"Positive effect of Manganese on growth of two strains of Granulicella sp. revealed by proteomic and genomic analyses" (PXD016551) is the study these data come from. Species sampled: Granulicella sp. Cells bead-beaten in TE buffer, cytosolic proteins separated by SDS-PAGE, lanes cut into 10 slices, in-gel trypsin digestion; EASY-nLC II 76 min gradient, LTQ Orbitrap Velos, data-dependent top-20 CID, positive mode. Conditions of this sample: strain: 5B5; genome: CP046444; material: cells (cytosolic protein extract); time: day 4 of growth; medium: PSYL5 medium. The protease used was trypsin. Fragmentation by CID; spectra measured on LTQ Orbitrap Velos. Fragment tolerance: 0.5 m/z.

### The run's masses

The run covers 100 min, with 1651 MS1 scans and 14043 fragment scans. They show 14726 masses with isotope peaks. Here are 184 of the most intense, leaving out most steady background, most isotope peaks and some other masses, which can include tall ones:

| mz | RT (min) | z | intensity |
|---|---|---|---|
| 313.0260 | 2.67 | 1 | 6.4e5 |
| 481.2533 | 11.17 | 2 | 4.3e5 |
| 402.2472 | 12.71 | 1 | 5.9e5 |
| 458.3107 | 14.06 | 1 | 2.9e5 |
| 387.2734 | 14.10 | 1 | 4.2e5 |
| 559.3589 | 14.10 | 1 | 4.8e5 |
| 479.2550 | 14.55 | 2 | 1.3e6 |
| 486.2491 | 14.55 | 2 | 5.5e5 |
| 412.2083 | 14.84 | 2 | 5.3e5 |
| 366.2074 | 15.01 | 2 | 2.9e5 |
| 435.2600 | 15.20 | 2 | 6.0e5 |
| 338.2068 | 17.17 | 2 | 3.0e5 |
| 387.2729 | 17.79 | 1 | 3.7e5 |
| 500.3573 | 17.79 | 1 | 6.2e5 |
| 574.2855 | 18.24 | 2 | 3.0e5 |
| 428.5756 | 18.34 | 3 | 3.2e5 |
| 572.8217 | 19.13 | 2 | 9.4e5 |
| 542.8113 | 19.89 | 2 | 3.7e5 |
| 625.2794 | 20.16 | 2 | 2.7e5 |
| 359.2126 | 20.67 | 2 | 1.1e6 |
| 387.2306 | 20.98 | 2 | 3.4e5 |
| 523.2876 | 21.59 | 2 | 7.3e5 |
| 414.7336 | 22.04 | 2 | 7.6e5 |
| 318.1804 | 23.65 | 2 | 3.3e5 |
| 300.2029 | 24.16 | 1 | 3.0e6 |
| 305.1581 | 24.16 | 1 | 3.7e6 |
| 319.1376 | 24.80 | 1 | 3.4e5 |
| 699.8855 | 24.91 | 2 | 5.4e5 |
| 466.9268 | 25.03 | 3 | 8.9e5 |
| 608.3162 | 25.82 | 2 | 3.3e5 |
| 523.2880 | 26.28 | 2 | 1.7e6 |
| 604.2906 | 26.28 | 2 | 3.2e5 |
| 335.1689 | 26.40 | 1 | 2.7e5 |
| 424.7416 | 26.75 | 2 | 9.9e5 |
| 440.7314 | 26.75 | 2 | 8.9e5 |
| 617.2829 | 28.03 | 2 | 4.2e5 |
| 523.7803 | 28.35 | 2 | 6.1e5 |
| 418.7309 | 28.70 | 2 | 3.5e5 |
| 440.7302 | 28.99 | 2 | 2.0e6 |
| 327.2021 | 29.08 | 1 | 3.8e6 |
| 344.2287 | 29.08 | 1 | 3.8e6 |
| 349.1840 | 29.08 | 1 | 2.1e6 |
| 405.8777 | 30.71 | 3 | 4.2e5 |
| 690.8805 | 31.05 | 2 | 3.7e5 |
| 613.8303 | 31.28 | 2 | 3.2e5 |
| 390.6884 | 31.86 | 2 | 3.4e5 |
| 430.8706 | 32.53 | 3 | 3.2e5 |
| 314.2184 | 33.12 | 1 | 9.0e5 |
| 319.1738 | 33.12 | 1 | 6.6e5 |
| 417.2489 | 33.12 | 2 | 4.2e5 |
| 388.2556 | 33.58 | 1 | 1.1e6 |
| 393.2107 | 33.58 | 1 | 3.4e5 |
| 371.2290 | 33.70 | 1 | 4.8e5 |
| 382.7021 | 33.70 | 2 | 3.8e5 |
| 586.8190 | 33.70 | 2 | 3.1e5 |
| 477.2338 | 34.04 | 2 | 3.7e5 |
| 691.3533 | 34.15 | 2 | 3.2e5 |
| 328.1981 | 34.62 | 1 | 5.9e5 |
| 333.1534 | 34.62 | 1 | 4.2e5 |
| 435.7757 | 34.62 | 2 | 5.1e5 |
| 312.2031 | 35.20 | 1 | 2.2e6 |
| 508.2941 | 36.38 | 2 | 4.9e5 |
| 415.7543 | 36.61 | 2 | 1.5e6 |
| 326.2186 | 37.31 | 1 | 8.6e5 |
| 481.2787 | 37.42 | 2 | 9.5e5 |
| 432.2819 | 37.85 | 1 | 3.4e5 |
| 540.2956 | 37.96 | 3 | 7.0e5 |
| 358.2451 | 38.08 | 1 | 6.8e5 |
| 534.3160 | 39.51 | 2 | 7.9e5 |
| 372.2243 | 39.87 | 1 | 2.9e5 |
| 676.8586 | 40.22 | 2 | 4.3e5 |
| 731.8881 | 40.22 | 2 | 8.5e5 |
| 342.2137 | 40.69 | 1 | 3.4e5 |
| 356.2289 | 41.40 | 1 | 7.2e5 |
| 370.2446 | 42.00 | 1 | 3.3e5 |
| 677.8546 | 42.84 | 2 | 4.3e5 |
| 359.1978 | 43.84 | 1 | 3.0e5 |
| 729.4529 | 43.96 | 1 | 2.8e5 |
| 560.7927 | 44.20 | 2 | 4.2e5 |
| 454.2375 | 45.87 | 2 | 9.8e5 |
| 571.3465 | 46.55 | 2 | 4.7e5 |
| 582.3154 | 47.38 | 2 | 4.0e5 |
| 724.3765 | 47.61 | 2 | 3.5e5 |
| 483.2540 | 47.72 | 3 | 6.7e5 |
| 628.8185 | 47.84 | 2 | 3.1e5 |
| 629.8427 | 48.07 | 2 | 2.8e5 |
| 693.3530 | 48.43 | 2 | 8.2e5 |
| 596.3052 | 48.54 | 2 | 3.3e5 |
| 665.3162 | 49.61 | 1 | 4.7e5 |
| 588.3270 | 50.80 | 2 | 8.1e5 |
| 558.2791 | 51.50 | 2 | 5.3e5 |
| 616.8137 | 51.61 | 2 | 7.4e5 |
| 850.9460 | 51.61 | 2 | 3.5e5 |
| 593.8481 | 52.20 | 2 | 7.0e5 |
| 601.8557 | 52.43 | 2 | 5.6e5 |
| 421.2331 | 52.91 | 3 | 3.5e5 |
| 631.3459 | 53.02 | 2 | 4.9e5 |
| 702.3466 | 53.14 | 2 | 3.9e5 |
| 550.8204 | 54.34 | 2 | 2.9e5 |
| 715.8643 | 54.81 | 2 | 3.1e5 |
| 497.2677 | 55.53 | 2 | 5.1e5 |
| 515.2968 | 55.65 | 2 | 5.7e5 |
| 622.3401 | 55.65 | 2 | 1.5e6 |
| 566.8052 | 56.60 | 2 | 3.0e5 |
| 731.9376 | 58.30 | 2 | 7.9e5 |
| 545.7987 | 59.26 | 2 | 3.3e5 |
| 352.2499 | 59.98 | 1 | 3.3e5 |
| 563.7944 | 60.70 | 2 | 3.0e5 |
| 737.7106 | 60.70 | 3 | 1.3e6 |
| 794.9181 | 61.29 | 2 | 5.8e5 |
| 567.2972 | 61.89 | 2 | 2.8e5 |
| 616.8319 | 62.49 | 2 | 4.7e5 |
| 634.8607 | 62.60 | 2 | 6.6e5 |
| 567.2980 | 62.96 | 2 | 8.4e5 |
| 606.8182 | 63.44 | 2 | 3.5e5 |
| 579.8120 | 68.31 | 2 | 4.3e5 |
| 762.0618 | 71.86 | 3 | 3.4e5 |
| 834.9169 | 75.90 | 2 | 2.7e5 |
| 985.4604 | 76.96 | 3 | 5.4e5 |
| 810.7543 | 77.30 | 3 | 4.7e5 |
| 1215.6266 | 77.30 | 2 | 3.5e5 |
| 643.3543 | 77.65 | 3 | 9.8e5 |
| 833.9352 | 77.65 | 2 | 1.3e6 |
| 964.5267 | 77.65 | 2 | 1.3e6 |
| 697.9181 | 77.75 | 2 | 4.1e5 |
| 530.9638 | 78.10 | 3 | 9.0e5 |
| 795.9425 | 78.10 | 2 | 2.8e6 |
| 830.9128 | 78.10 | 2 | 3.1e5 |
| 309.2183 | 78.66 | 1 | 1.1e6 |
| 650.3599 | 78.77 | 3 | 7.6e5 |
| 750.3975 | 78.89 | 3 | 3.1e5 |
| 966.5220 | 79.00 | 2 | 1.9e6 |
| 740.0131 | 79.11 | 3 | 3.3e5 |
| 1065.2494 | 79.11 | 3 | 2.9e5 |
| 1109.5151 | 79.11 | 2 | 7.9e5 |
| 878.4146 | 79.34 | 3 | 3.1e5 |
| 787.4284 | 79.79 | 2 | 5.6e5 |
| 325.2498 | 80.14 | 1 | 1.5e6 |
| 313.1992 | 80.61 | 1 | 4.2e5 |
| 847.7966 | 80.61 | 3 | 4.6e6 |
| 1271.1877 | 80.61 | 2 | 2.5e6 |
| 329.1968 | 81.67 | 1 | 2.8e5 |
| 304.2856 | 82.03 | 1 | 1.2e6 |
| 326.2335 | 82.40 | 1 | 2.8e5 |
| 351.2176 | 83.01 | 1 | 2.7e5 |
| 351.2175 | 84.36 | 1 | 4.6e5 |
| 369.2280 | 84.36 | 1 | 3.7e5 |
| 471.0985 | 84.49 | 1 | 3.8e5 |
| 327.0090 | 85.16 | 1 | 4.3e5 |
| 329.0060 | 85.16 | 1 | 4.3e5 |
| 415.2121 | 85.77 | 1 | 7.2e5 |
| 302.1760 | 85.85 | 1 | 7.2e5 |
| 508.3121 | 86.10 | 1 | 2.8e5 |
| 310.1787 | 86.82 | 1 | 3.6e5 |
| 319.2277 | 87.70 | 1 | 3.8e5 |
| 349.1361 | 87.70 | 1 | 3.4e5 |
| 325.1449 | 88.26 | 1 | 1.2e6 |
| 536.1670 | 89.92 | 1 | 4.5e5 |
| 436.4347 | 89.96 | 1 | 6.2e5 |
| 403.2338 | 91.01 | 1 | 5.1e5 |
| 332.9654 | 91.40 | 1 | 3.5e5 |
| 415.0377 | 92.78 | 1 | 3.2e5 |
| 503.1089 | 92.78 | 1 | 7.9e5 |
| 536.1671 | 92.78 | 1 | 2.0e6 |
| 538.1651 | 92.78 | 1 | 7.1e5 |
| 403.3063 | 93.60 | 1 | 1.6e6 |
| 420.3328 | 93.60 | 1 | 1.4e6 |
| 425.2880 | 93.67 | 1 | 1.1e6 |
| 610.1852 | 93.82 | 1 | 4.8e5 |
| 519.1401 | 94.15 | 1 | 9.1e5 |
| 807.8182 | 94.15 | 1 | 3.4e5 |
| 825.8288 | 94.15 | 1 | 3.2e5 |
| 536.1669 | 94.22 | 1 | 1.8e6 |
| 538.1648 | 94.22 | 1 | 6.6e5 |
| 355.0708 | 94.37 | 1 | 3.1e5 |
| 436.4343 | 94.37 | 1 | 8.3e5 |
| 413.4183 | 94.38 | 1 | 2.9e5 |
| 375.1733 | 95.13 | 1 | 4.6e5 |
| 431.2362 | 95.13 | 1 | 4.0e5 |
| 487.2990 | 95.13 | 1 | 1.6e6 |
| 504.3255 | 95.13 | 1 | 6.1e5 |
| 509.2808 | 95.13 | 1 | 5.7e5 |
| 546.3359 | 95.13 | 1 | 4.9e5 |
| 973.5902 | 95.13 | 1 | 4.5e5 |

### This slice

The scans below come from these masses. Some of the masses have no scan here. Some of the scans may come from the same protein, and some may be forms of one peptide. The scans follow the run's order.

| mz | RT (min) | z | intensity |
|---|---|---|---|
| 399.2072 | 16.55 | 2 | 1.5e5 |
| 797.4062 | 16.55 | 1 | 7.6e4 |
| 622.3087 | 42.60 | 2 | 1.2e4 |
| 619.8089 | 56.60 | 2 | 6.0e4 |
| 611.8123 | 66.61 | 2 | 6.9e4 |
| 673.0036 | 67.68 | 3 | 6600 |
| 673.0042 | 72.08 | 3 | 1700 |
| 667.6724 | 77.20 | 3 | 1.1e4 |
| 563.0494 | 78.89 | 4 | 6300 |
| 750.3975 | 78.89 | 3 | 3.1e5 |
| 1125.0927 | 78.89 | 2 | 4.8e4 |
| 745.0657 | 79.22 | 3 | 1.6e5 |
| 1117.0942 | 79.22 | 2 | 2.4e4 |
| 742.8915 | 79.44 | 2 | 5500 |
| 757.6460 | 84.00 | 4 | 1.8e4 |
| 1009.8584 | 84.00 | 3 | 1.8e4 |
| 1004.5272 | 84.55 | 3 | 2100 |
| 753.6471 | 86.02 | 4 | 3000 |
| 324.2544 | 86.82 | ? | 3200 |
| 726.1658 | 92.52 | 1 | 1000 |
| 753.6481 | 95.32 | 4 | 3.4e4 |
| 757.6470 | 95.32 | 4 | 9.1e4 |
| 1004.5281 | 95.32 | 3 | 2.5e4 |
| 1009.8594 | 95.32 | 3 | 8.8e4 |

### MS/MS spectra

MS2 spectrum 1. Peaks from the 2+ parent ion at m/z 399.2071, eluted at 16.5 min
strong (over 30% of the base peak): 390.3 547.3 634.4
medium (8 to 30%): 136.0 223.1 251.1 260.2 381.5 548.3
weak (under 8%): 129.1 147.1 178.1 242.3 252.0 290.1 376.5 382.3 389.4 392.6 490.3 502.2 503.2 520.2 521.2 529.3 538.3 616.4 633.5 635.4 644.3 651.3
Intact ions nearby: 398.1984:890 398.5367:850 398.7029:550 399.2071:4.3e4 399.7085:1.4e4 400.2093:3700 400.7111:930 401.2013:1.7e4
Best candidate: YSGTEIK (near certain, 99%)
Protein: Co-chaperonin GroES (groES, A0A7W8E5M4, Granulicella aggregans)
Peak assignments:
y1 +K 147.1
y2 +I 260.2
y3 +E 389.4
y4 +T 490.3
y5 +G 547.3
y6 +S 634.4
b2 +YS 251.1
b5 +GTE 538.3
b6 +I 651.3
y5-H2O 529.3
y6-H2O 616.4
b3-H2O 290.1
b5-H2O 520.2
a2 223.1
p-H2O++ 390.3
b5-H2O 13C 521.2
y5 13C 548.3
y6 13C 635.4

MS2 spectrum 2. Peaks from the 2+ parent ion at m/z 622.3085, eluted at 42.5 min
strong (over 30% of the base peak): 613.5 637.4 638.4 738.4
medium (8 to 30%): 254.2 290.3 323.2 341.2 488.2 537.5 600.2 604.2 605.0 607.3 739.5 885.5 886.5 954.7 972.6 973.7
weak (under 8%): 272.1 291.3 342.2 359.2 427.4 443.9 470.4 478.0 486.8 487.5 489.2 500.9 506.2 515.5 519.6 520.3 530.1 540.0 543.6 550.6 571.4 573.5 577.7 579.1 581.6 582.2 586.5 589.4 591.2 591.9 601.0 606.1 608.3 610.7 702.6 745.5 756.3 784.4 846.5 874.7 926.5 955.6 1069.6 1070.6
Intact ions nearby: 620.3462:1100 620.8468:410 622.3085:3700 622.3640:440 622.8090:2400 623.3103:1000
Best candidate: (ac)-AASSFTPLHDR (near certain, 99%)
Protein: Co-chaperonin GroES (groES, A0A7W8E5M4, Granulicella aggregans)
Peak assignments:
y2 +DR 290.3
y3 +H 427.4
y5 +PL 637.4
y6 +T 738.4
y7 +F 885.5
y8 +S 972.6
b4 359.2
b5 +F 506.2
b6 +T 607.3
b10 1069.6
b3-H2O 254.2
b4-H2O 341.2
b5-H2O 488.2
b6-H2O 589.4
b9 or y8-H2O 954.7
p-H2O++ 613.5
b5-H2O 13C 489.2
b6 13C 608.3
y5 13C 638.4
y6 13C 739.5
y7 13C 886.5
y8 13C 973.7
b10 13C 1070.6

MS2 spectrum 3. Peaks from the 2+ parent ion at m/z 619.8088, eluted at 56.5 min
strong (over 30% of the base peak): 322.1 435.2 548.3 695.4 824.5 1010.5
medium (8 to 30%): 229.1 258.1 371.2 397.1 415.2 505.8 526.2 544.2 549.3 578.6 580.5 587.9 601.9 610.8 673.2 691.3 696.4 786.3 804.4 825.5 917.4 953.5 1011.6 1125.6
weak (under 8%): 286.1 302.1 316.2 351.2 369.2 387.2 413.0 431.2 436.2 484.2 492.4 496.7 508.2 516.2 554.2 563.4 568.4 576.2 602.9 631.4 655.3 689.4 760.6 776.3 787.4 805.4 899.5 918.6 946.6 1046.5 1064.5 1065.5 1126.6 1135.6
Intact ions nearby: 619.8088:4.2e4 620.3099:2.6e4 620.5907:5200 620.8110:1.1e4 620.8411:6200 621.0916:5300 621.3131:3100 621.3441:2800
Best candidate: LDGEEFLIM(ox)R (near certain, 99%)
Protein: Co-chaperonin GroES (groES, A0A7W8E5M4, Granulicella aggregans)
Peak assignments:
y2 +M(ox)R 322.1
y3 +I 435.2
y4 +L 548.3
y5 +F 695.4
y6 +E 824.5
y7 +E 953.5
y8 +G 1010.5
y8++ 505.8
y9 +D 1125.6
y9++ 563.4
b2 +LD 229.1
b3 +G 286.1
b4 +E 415.2
b5 +E 544.2
b6 +F 691.3
b7 +L 804.4
b8 +I 917.4
b9 +M(ox) 1064.5
b4-H2O 397.1
b5-H2O 526.2
b6-H2O 673.2
b7-H2O 786.3
b8-H2O 899.5
b9-H2O 1046.5
a3 258.1
a4 387.2
a5 516.2
p-H2O++ 610.8
y3 13C 436.2
y4 13C 549.3
y5 13C 696.4
b7-H2O 13C 787.4
b7 13C 805.4
y6 13C 825.5
b8 13C 918.6
y8 13C 1011.6
b9 13C 1065.5
y9 13C 1126.6

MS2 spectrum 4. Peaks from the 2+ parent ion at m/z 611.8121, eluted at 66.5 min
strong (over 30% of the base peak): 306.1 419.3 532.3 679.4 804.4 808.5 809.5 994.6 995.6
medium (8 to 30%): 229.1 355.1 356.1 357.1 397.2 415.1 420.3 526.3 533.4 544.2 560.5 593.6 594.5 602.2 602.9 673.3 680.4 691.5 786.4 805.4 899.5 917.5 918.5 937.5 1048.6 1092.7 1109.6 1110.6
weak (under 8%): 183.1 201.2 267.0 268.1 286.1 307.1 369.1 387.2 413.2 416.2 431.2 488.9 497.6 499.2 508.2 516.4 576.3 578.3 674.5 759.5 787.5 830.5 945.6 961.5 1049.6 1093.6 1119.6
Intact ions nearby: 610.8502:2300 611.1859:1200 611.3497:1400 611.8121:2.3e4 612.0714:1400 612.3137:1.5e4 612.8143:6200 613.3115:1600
Against scan 3, this peptide measures about 15.99 Da lighter. Recurring here: that scan's b2, b3, b4, b5, b6, b7 and b8. Moved by the same mass: scan 3's b9 to 1048.6, y2 to 306.1, y3 to 419.3, y4 to 532.3, y5 to 679.4.
Best candidate: LDGEEFLIMR (near certain, 99%)
Protein: Co-chaperonin GroES (groES, A0A7W8E5M4, Granulicella aggregans)
Peak assignments:
y2 +MR 306.1
y3 +I 419.3
y4 +L 532.3
y5 +F 679.4
y6 +E 808.5
y7 +E 937.5
y8 +G 994.6
y9 +D 1109.6
b2 +LD 229.1
b3 +G 286.1
b4 +E 415.1
b5 +E 544.2
b6 +F 691.5
b7 +L 804.4
b8 +I 917.5
b9 +M 1048.6
b3-H2O 268.1
b4-H2O 397.2
b5-H2O 526.3
b6-H2O 673.3
b7-H2O 786.4
b8-H2O 899.5
a2 201.2
a4 387.2
p-H2O++ 602.9
b4 13C 416.2
y3 13C 420.3
y4 13C 533.4
y5 13C 680.4
b7-H2O 13C 787.5
b7 13C 805.4
y6 13C 809.5
b8 13C 918.5
y8 13C 995.6
b9 13C 1049.6
y9 13C 1110.6

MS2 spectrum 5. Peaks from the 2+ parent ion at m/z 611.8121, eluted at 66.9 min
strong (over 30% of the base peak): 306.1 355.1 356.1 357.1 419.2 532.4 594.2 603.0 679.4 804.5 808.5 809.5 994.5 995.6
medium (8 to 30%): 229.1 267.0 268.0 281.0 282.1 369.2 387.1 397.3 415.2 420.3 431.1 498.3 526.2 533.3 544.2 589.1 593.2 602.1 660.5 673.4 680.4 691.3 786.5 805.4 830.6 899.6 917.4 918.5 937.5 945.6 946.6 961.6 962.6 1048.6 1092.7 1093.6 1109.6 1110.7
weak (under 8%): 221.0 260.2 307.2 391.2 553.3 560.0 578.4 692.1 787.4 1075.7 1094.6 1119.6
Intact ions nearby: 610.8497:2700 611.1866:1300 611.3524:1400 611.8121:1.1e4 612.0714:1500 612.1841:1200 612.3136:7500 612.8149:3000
The same precursor as scan 4 and at about the same time. The peaks in common include that scan's y2, y3, y4, y5, y6, y7, y8 and y9.
Best candidate: LDGEEFLIMR (near certain, 99%)
Protein: Co-chaperonin GroES (groES, A0A7W8E5M4, Granulicella aggregans)
Peak assignments:
y2 +MR 306.1
y3 +I 419.2
y4 +L 532.4
y5 +F 679.4
y6 +E 808.5
y7 +E 937.5
y8 +G 994.5
y9 +D 1109.6
b2 +LD 229.1
b4 +GE 415.2
b5 +E 544.2
b6 +F 691.3
b7 +L 804.5
b8 +I 917.4
b9 +M 1048.6
b4-H2O 397.3
b5-H2O 526.2
b7-H2O 786.5
b8-H2O 899.6
p-H2O++ 603.0
y3 13C 420.3
y4 13C 533.3
y5 13C 680.4
b7-H2O 13C 787.4
b7 13C 805.4
y6 13C 809.5
b8 13C 918.5
y8 13C 995.6
y9 13C 1110.7

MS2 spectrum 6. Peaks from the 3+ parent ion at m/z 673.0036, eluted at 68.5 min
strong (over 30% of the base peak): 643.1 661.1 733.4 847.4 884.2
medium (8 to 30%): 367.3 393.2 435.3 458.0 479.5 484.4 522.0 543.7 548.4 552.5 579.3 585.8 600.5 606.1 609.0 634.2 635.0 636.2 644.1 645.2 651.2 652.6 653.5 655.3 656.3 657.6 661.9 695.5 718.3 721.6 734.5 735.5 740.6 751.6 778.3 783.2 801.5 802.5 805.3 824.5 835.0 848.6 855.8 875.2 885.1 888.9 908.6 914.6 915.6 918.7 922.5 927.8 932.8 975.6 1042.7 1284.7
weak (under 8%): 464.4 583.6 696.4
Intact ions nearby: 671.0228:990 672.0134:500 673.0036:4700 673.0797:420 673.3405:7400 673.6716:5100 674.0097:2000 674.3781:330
Against scan 3, the neutral mass is about 778.39 Da heavier. Recurring here: that scan's y3, y4, y5 and y6.
Best candidate: YSGTEIKLDGEEFLIM(ox)R (near certain, 99%)
Protein: Co-chaperonin GroES (groES, A0A7W8E5M4, Granulicella aggregans)
Peak assignments:
y3 +IM(ox)R 435.3
y4 +L 548.4
y5 +F 695.5
y6 +E 824.5
y12++ 740.6
y13++ +E 805.3
y14++ +T 855.8
y15++ +G 884.2
y16++ +S 927.8
b6 651.2
y15-H2O+++ 583.6
y5 13C 696.4

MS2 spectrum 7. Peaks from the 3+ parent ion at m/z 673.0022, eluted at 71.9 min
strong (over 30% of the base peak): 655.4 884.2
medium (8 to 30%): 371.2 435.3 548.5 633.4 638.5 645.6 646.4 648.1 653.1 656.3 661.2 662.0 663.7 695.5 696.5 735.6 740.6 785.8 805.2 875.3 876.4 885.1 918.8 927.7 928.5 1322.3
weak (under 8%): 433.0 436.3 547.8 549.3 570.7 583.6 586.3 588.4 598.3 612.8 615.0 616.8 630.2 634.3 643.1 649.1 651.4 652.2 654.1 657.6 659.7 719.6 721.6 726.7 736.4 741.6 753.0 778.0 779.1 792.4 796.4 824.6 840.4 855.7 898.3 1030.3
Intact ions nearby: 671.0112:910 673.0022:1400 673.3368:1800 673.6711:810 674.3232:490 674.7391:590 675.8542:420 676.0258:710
The same precursor as scan 6, but 3 min later. Shared peaks include scan 6's y4, y5, y6, y12++, y13++, y14++, y15++ and y16++.
Best candidate: YSGTEIKLDGEEFLIM(ox)R (near certain, 99%)
Protein: Co-chaperonin GroES (groES, A0A7W8E5M4, Granulicella aggregans)
Peak assignments:
y3 +IM(ox)R 435.3
y4 +L 548.5
y5 +F 695.5
y6 +E 824.6
y12++ 740.6
y13++ +E 805.2
y14++ +T 855.7
y15++ +G 884.2
y16++ +S 927.7
b6 651.4
b13++ 735.6
y15-H2O++ 875.3
y16-H2O++ 918.8
b6-H2O 633.4
b12-H2O++ 653.1
y3 13C 436.3
b6-H2O 13C 634.3

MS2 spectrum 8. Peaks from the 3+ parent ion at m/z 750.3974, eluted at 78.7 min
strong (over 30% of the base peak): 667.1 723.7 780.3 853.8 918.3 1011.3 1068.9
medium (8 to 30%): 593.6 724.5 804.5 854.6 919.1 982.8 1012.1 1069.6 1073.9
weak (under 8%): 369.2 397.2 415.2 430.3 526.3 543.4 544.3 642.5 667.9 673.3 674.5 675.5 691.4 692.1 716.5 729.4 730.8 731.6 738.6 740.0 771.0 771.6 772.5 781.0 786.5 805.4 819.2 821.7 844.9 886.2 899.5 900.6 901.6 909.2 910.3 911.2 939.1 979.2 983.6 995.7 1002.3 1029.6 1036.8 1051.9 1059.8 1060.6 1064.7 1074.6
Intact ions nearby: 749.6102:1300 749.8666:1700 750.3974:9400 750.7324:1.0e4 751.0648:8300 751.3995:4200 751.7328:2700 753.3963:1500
Relative to scan 3, this peptide measures about 1010.57 Da heavier. Recurring here: that scan's b4, b5, b6 and b9. Moved by the same mass, divided by the ion's charge: that scan's y8++ to 1011.3 (y17++ here), y9++ to 1068.9 (y18++ here).
Best candidate: LDGEEFLIM(ox)REEEVLGILK (near certain, 99%)
Protein: Co-chaperonin GroES (groES, A0A7W8E5M4, Granulicella aggregans)
Peak assignments:
y4 430.3
y5 +L 543.4
y6 +V 642.5
y7 +E 771.6
y8 +E 900.6
y9 +E 1029.6
y10++ +R 593.6
y11++ +M(ox) 667.1
y12++ +I 723.7
y13++ +L 780.3
y14++ +F 853.8
y15++ +E 918.3
y16++ +E 982.8
y17++ +G 1011.3
y18++ +D 1068.9
b4 415.2
b5 +E 544.3
b6 +F 691.4
b9 +LIM(ox) 1064.7
b6-H2O 673.3
b7-H2O 786.5
b8-H2O 899.5
b7 or b13++ 804.5
y7 13C 772.5
y8 13C 901.6

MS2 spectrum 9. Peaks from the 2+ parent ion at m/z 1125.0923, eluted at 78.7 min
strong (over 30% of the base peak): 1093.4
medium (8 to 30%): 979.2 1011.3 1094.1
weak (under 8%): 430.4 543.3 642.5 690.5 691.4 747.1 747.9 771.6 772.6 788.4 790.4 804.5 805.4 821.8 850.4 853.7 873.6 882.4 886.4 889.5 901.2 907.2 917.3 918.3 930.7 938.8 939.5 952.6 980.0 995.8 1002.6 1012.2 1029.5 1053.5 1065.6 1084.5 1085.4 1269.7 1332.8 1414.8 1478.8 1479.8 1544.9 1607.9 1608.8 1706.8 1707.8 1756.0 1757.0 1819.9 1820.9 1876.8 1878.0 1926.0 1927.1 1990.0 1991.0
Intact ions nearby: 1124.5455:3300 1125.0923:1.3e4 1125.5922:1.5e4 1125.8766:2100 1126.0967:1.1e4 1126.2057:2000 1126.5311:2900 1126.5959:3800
Same neutral mass as scan 8, in a different charge state and at about the same time. The peaks in common include that scan's y4, y6, y14++ and y17++.
Best candidate: LDGEEFLIM(ox)REEEVLGILK (near certain, 99%)
Protein: Co-chaperonin GroES (groES, A0A7W8E5M4, Granulicella aggregans)
Peak assignments:
y4 430.4
y6 +VL 642.5
y14++ 853.7
y17++ +GEE 1011.3
b7 804.5
b13 1607.9
b14 +V 1706.8
b15 +L 1819.9
b17 +GI 1990.0
b7 13C 805.4
b13 13C 1608.8
b14 13C 1707.8
b15 13C 1820.9
b17 13C 1991.0

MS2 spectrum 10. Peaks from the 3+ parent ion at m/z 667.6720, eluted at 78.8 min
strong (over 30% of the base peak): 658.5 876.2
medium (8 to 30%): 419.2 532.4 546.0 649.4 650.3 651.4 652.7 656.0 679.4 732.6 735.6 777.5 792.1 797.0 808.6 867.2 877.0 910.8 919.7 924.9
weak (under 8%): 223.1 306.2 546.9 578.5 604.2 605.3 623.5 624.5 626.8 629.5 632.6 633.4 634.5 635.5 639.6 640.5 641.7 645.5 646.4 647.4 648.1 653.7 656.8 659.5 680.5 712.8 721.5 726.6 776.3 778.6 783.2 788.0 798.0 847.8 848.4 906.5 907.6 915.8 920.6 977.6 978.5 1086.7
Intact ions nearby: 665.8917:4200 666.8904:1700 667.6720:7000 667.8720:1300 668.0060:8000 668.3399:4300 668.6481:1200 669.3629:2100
Compared with scan 7, the neutral mass is about 15.99 Da lighter. Shared peaks include scan 7's b13++. Moved by the same mass, divided by the ion's charge: scan 7's y3 to 419.2, y4 to 532.4, y5 to 679.4, y6 to 808.6, y12++ to 732.6.
Best candidate: YSGTEIKLDGEEFLIMR (near certain, 99%)
Protein: Co-chaperonin GroES (groES, A0A7W8E5M4, Granulicella aggregans)
Peak assignments:
y2 +MR 306.2
y3 +I 419.2
y4 +L 532.4
y5 +F 679.4
y6 +E 808.6
y12++ 732.6
y13++ +E 797.0
y15++ +GT 876.2
y16++ +S 919.7
b13++ 735.6
b14++ +L 792.1
y15-H2O++ 867.2
y16-H2O++ 910.8
b6-H2O 633.4
a2 223.1
y5 13C 680.5

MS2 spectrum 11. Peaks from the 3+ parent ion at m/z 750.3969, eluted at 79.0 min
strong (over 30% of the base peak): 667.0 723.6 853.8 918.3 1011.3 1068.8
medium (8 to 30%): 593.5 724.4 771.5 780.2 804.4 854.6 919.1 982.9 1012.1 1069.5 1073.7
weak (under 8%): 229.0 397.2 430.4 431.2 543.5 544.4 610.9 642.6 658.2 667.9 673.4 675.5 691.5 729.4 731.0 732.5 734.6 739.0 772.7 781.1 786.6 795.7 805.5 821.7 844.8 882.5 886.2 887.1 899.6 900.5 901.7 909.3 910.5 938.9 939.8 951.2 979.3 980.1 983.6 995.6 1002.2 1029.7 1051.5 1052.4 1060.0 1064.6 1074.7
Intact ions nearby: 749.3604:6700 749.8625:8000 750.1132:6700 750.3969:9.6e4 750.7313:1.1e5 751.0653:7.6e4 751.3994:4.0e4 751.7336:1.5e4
Same neutral mass as scan 9, at another charge and at about the same time. Recurring here: that scan's y4, y6, y14++ and y17++.
Best candidate: LDGEEFLIM(ox)REEEVLGILK (near certain, 99%)
Protein: Co-chaperonin GroES (groES, A0A7W8E5M4, Granulicella aggregans)
Peak assignments:
y4 430.4
y5 +L 543.5
y6 +V 642.6
y7 +E 771.5
y8 +E 900.5
y9 +E 1029.7
y10++ +R 593.5
y11++ +M(ox) 667.0
y12++ +I 723.6
y13++ +L 780.2
y14++ +F 853.8
y15++ +E 918.3
y16++ +E 982.9
y17++ +G 1011.3
y18++ +D 1068.8
b5 544.4
b6 +F 691.5
b9 +LIM(ox) 1064.6
b10++ +R 610.9
b11++ +E 675.5
b15++ 910.5
b17++ +GI 995.6
b6-H2O 673.4
b7 or b13++ 804.4
y8 13C 901.7

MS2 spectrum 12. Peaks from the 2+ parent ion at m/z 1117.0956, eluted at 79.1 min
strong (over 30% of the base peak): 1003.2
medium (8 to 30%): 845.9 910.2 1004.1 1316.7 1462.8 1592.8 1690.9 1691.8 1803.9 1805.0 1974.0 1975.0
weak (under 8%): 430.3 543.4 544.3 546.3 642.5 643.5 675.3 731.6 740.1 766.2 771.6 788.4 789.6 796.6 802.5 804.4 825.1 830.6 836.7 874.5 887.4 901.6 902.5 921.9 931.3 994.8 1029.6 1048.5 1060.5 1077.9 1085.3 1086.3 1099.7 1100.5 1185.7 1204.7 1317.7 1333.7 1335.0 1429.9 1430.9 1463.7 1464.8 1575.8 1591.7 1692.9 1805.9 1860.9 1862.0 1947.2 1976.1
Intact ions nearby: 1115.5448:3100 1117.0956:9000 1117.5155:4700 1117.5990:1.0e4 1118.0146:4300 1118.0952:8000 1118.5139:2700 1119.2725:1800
Against scan 11, this peptide measures about 15.99 Da lighter. The peaks in common include that scan's y4, y5, y6, y7 and y9. Shifted by that mass, divided by the ion's charge: scan 11's b9 to 1048.5, y15++ to 910.2, y17++ to 1003.2, y18++ to 1060.5.
Best candidate: LDGEEFLIMREEEVLGILK (near certain, 99%)
Protein: Co-chaperonin GroES (groES, A0A7W8E5M4, Granulicella aggregans)
Peak assignments:
y4 430.3
y5 +L 543.4
y6 +V 642.5
y7 +E 771.6
y9 +EE 1029.6
y10 +R 1185.7
y11 +M 1316.7
y12 +I 1429.9
y15++ +EFL 910.2
y17++ +GE 1003.2
y18++ +D 1060.5
b7 804.4
b9 +IM 1048.5
b10 +R 1204.7
b11 +E 1333.7
b12 +E 1462.8
b13 +E 1591.7
b14 +V 1690.9
b15 +L 1803.9
b16 +G 1860.9
b17 +I 1974.0
b14++ or y14++ 845.9
y11 13C 1317.7
b12 13C 1463.7
b13 13C 1592.8
b14 13C 1691.8
b15 13C 1805.0
b16 13C 1862.0

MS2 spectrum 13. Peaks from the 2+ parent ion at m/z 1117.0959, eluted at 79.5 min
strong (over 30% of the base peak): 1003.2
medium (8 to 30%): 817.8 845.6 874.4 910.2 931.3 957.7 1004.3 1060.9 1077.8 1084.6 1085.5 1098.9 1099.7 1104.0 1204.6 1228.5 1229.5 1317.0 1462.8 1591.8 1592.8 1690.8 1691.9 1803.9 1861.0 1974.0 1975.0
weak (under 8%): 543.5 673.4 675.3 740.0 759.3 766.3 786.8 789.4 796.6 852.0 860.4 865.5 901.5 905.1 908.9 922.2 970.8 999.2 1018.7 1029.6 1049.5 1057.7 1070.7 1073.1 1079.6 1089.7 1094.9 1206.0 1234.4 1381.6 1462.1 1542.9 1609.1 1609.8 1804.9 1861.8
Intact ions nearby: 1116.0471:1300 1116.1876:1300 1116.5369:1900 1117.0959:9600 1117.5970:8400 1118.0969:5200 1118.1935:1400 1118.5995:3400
The same precursor as scan 12 and at about the same time. Shared peaks include scan 12's b16, b17, y5, y9, y11, y15++, y17++ and y18++.
Best candidate: LDGEEFLIMREEEVLGILK (near certain, 99%)
Protein: Co-chaperonin GroES (groES, A0A7W8E5M4, Granulicella aggregans)
Peak assignments:
y5 543.5
y9 1029.6
y11 +MR 1317.0
y13 +LI 1542.9
y14++ +F 845.6
y15++ +E 910.2
y17++ +GE 1003.2
y18++ +D 1060.9
b10 1204.6
b12 +EE 1462.8
b13 +E 1591.8
b14 +V 1690.8
b15 +L 1803.9
b16 +G 1861.0
b16++ 931.3
b17 +I 1974.0
b6-H2O 673.4
b13 13C 1592.8
b14 13C 1691.9
b15 13C 1804.9
b16 13C 1861.8
b17 13C 1975.0

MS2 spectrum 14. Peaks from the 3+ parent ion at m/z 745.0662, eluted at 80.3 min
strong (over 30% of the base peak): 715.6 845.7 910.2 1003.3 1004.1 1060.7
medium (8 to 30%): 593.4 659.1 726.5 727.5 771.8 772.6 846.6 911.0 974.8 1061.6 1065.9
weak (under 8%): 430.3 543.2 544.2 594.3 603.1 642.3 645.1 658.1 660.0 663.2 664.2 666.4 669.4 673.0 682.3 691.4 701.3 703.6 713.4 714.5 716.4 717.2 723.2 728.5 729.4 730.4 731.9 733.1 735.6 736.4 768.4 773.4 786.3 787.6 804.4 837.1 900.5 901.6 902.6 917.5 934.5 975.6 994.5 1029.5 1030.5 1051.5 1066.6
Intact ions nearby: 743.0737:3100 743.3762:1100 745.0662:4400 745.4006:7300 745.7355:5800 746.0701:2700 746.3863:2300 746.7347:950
Same neutral mass as scan 12, in a different charge state. Shared peaks include scan 12's b7, y4, y6, y9, y15++, y17++ and y18++.
Best candidate: LDGEEFLIMREEEVLGILK (near certain, 99%)
Protein: Co-chaperonin GroES (groES, A0A7W8E5M4, Granulicella aggregans)
Peak assignments:
y4 430.3
y6 +VL 642.3
y8 +EE 900.5
y9 +E 1029.5
y10++ +R 593.4
y11++ +M 659.1
y12++ +I 715.6
y13++ +L 771.8
y14++ +F 845.7
y15++ +E 910.2
y16++ +E 974.8
y17++ +G 1003.3
y18++ +D 1060.7
b5 544.2
b6 +F 691.4
b7 +L 804.4
b8 +I 917.5
y8 13C 901.6

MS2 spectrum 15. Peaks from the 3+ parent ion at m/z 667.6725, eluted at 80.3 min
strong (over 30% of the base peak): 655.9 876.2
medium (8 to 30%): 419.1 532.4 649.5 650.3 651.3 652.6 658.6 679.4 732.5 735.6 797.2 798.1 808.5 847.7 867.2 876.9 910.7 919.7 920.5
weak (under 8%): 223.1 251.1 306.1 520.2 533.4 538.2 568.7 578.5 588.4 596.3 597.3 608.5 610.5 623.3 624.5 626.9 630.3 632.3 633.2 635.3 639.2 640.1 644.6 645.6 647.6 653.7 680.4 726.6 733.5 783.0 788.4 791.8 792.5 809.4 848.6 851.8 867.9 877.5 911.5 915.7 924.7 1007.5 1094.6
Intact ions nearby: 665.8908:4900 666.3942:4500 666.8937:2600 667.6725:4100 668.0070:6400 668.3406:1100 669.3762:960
Same precursor as scan 10, but 2 min later. The peaks in common include that scan's y3, y4, y5, y6, y12++, y13++, y15++ and y16++.
Best candidate: YSGTEIKLDGEEFLIMR (near certain, 99%)
Protein: Co-chaperonin GroES (groES, A0A7W8E5M4, Granulicella aggregans)
Peak assignments:
y2 +MR 306.1
y3 +I 419.1
y4 +L 532.4
y5 +F 679.4
y6 +E 808.5
y12++ 732.5
y13++ +E 797.2
y14++ +T 847.7
y15++ +G 876.2
y16++ +S 919.7
b2 +YS 251.1
b5 +GTE 538.2
b9 1007.5
b11++ +GE 597.3
b13++ +EF 735.6
y15-H2O++ 867.2
y16-H2O++ 910.7
b5-H2O 520.2
a2 223.1
a6 623.3
y4 13C 533.4
y5 13C 680.4
y6 13C 809.4

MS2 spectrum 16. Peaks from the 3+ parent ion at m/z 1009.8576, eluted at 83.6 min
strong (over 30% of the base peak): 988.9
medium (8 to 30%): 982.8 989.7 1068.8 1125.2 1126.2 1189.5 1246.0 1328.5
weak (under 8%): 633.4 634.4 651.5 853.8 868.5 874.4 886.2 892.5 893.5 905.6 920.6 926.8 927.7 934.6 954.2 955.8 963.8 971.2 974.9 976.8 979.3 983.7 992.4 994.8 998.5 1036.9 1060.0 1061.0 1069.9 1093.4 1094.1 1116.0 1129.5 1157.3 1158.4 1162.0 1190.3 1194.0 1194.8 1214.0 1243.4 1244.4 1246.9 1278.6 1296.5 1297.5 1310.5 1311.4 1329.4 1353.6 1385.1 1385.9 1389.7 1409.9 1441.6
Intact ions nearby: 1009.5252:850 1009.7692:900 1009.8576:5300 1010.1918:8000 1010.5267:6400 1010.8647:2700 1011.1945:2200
Best candidate: YSGTEIKLDGEEFLIM(ox)REEEVLGILK (near certain, 99%)
Protein: Co-chaperonin GroES (groES, A0A7W8E5M4, Granulicella aggregans)
Peak assignments:
y16++ 982.8
y18++ +DG 1068.8
y19++ +L 1125.2
y20++ +K 1189.5
y21++ +I 1246.0
b8 892.5
b23++ 1328.5
b6-H2O 633.4
b9-H2O 989.7
b6-H2O 13C 634.4
b8 13C 893.5

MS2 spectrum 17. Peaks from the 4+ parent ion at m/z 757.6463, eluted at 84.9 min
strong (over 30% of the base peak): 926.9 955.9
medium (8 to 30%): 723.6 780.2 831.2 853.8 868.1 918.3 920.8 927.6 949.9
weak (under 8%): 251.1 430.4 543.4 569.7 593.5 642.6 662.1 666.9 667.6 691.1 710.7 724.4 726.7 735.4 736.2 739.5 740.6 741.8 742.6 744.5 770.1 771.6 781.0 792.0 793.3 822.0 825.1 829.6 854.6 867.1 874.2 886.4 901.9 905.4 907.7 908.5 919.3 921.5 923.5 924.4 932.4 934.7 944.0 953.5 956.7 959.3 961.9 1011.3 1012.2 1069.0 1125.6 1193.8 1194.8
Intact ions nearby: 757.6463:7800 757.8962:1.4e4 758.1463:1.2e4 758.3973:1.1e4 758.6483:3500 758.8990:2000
Against scan 8, this peptide measures about 778.39 Da heavier. The peaks in common include that scan's y5, y7, y10++, y12++, y13++, y14++, y15++ and y17++.
Best candidate: YSGTEIKLDGEEFLIM(ox)REEEVLGILK (near certain, 99%)
Protein: Co-chaperonin GroES (groES, A0A7W8E5M4, Granulicella aggregans)
Peak assignments:
y5 543.4
y7 +EV 771.6
y10++ +REE 593.5
y12++ +IM(ox) 723.6
y13++ +L 780.2
y14++ +F 853.8
y15++ +E 918.3
y17++ +GE 1011.3
y21+++ 831.2
y24+++ +GTE 926.9
y25+++ +S 955.9
b13++ 735.4
b14++ +L 792.0
y24-H2O+++ 920.8
y25-H2O+++ or y25-NH3+++ 949.9

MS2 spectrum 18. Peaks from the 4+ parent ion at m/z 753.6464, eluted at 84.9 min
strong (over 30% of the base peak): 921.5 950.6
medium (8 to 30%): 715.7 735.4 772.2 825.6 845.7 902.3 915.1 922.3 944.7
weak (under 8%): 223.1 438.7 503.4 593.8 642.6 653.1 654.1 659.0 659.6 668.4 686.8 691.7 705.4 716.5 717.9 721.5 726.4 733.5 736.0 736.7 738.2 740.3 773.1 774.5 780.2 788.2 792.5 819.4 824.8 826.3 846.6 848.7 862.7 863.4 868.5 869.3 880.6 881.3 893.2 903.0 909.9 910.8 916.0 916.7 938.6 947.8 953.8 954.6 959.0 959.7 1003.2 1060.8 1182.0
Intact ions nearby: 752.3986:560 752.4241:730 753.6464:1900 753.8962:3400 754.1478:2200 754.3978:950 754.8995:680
Against scan 17, the neutral mass is about 16.00 Da lighter. Shared peaks include that scan's b13++. Shifted by that mass, divided by the ion's charge: that scan's y12++ to 715.7, y13++ to 772.2, y14++ to 845.7, y17++ to 1003.2, y21+++ to 825.6.
Best candidate: YSGTEIKLDGEEFLIMREEEVLGILK (near certain, 99%)
Protein: Co-chaperonin GroES (groES, A0A7W8E5M4, Granulicella aggregans)
Peak assignments:
y6 642.6
y12++ 715.7
y13++ +L 772.2
y14++ +F 845.7
y17++ +GEE 1003.2
y18++ +D 1060.8
y21+++ +IKL 825.6
y23+++ +TE 902.3
y24+++ +G 921.5
y25+++ +S 950.6
b13++ 735.4
a2 223.1

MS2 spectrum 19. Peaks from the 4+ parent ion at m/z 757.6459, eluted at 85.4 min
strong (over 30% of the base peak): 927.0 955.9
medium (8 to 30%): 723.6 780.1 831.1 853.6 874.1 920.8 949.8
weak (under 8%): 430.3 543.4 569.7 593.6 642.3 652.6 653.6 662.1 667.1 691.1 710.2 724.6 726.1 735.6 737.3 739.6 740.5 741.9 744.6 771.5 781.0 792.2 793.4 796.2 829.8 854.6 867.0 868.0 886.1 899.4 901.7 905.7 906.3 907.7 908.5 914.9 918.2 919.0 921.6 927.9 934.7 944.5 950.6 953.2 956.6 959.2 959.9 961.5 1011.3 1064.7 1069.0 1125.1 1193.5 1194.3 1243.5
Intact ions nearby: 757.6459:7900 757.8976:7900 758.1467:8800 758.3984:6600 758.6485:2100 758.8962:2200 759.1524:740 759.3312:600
Same precursor as scan 17 and at about the same time. The peaks in common include that scan's y12++, y13++, y14++, y15++, y17++, y21+++, y24+++ and y25+++.
Best candidate: YSGTEIKLDGEEFLIM(ox)REEEVLGILK (near certain, 99%)
Protein: Co-chaperonin GroES (groES, A0A7W8E5M4, Granulicella aggregans)
Peak assignments:
y4 430.3
y5 +L 543.4
y6 +V 642.3
y12++ 723.6
y13++ +L 780.1
y14++ +F 853.6
y15++ +E 918.2
y17++ +GE 1011.3
y19++ +LD 1125.1
y21+++ +IK 831.1
y22+++ +E 874.1
y24+++ +GT 927.0
y25+++ +S 955.9
y25-H2O+++ 949.8

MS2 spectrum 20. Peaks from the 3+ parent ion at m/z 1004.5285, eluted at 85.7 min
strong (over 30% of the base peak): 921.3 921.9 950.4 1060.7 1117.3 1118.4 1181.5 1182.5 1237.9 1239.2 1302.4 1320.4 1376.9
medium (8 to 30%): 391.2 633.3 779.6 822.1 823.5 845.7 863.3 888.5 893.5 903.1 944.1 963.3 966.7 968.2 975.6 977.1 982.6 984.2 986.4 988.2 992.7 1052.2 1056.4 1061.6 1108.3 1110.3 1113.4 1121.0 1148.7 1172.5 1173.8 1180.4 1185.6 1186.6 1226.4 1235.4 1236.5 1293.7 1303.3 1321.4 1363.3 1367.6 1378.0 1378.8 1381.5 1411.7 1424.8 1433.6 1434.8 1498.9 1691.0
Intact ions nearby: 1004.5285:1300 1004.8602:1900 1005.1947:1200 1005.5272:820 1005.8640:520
Same neutral mass as scan 18, in a different charge state. Shared peaks include scan 18's y14++, y18++, y24+++ and y25+++.
Best candidate: YSGTEIKLDGEEFLIMREEEVLGILK (near certain, 99%)
Protein: Co-chaperonin GroES (groES, A0A7W8E5M4, Granulicella aggregans)
Peak assignments:
y14++ 845.7
y18++ 1060.7
y19++ +L 1117.3
y20++ +K 1181.5
y21++ +I 1237.9
y22++ +E 1302.4
y24++ +GT 1381.5
y24+++ 921.3
y25+++ +S 950.4
b7 779.6
b18++ 1056.4
b19++ +E 1121.0
b21++ +EV 1235.4
b23++ +LG 1320.4
b24++ +I 1376.9
b25++ +L 1433.6
y12-H2O 1411.7
y19-H2O++ 1108.3
b4-H2O 391.2
b6-H2O 633.3
b24-H2O++ 1367.6
y10 or b20++ 1185.6

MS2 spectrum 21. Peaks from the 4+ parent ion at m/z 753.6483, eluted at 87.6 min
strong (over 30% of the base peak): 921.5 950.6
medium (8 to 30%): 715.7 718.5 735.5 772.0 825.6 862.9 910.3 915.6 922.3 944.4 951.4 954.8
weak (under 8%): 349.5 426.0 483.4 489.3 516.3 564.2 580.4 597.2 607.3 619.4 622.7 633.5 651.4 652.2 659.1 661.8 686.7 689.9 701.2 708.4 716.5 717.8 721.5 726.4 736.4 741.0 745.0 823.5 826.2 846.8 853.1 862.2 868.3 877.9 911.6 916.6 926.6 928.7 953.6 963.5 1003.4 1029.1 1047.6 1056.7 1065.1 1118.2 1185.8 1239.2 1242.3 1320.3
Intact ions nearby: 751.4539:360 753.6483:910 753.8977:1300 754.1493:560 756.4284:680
The same neutral mass as scan 20, at another charge, but 2 min later. Recurring here: scan 20's b18++, b23++, y24+++ and y25+++.
Best candidate: YSGTEIKLDGEEFLIMREEEVLGILK (near certain, 99%)
Protein: Co-chaperonin GroES (groES, A0A7W8E5M4, Granulicella aggregans)
Peak assignments:
y12++ 715.7
y13++ +L 772.0
y15++ +EF 910.3
y21+++ 825.6
y24+++ +GTE 921.5
y25+++ +S 950.6
b6 651.4
b13++ 735.5
b18++ 1056.7
b23++ 1320.3
y25-H2O+++ 944.4
y24-H2O+++ or y24-NH3+++ 915.6

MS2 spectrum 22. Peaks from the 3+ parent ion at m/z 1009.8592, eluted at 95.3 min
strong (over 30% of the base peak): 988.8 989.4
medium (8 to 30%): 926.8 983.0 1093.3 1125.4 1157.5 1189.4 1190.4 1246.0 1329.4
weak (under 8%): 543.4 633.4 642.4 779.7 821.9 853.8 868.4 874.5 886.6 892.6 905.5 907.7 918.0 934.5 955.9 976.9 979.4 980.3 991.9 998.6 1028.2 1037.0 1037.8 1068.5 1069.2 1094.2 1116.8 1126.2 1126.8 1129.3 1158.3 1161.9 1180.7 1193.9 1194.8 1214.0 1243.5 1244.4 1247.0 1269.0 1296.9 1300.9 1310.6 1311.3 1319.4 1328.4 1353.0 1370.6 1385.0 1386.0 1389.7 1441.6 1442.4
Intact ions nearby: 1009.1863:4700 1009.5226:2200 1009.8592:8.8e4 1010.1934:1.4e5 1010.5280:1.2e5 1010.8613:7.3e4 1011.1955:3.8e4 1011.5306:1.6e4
The same neutral mass as scan 19, in a different charge state, but 10 min later. Shared peaks include that scan's y5, y6, y19++ and y24+++.
Best candidate: YSGTEIKLDGEEFLIM(ox)REEEVLGILK (near certain, 99%)
Protein: Co-chaperonin GroES (groES, A0A7W8E5M4, Granulicella aggregans)
Peak assignments:
y5 543.4
y6 +V 642.4
y18++ 1068.5
y19++ +L 1125.4
y20++ +K 1189.4
y21++ +I 1246.0
y24+++ +GTE 926.8
b8 892.6
b9-H2O 989.4

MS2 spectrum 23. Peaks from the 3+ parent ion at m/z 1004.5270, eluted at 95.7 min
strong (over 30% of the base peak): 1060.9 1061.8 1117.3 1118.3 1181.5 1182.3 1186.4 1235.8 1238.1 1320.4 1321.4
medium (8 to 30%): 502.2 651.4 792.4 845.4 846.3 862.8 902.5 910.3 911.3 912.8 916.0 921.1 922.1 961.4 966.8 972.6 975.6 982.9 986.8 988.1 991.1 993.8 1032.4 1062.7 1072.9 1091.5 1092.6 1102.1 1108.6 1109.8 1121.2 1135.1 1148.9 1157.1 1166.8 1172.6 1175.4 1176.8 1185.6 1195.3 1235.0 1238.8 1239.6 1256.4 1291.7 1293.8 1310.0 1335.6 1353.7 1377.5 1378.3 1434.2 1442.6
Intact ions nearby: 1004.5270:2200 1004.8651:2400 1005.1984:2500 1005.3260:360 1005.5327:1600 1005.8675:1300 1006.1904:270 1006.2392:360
Same neutral mass as scan 18, at another charge, but 11 min later. The peaks in common include scan 18's y14++, y18++ and y23+++.
Best candidate: YSGTEIKLDGEEFLIMREEEVLGILK (very likely, 90%)
Protein: Co-chaperonin GroES (groES, A0A7W8E5M4, Granulicella aggregans)
Peak assignments:
y14++ 845.4
y15++ +E 910.3
y18++ +DGE 1060.9
y19++ +L 1117.3
y20++ +K 1181.5
y21++ +I 1238.1
y23+++ +TE 902.5
b6 651.4
b14++ 792.4
b19++ 1121.2
b21++ +EV 1235.0
b22++ +L 1291.7
b23++ +G 1320.4
y10 or b20++ 1185.6

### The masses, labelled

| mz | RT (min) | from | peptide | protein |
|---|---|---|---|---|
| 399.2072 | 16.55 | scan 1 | YSGTEIK | groES |
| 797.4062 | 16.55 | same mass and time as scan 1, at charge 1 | YSGTEIK | groES |
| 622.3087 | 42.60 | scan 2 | (ac)-AASSFTPLHDR | groES |
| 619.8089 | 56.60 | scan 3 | LDGEEFLIM(ox)R | groES |
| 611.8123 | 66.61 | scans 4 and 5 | LDGEEFLIMR | groES |
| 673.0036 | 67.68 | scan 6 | YSGTEIKLDGEEFLIM(ox)R | groES |
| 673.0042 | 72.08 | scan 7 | YSGTEIKLDGEEFLIM(ox)R | groES |
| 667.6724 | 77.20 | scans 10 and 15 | YSGTEIKLDGEEFLIMR | groES |
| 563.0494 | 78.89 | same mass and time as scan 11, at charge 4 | LDGEEFLIM(ox)REEEVLGILK | groES |
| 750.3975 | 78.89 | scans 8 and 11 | LDGEEFLIM(ox)REEEVLGILK | groES |
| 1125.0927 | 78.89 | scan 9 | LDGEEFLIM(ox)REEEVLGILK | groES |
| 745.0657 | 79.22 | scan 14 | LDGEEFLIMREEEVLGILK | groES |
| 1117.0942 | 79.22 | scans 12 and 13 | LDGEEFLIMREEEVLGILK | groES |
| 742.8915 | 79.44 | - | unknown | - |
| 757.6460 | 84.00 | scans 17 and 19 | YSGTEIKLDGEEFLIM(ox)REEEVLGILK | groES |
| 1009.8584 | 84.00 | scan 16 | YSGTEIKLDGEEFLIM(ox)REEEVLGILK | groES |
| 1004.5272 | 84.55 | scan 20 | YSGTEIKLDGEEFLIMREEEVLGILK | groES |
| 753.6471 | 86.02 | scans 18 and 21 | YSGTEIKLDGEEFLIMREEEVLGILK | groES |
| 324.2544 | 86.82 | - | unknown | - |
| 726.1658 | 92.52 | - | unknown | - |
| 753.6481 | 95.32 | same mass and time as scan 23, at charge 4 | YSGTEIKLDGEEFLIMREEEVLGILK | groES |
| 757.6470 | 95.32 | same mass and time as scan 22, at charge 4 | YSGTEIKLDGEEFLIM(ox)REEEVLGILK | groES |
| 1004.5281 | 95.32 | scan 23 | YSGTEIKLDGEEFLIMREEEVLGILK | groES |
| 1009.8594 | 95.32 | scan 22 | YSGTEIKLDGEEFLIM(ox)REEEVLGILK | groES |

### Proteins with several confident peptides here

- Scans 1, 2, 3, 4, 5, 6, 7, 8, 9, 10, 11, 12, 13, 14, 15, 16, 17, 18, 19, 20, 21, 22 and 23: 6 peptides of Co-chaperonin GroES (groES, A0A7W8E5M4, Granulicella aggregans). These scans cover residues 2-12 and 73-98 of its 99 residues.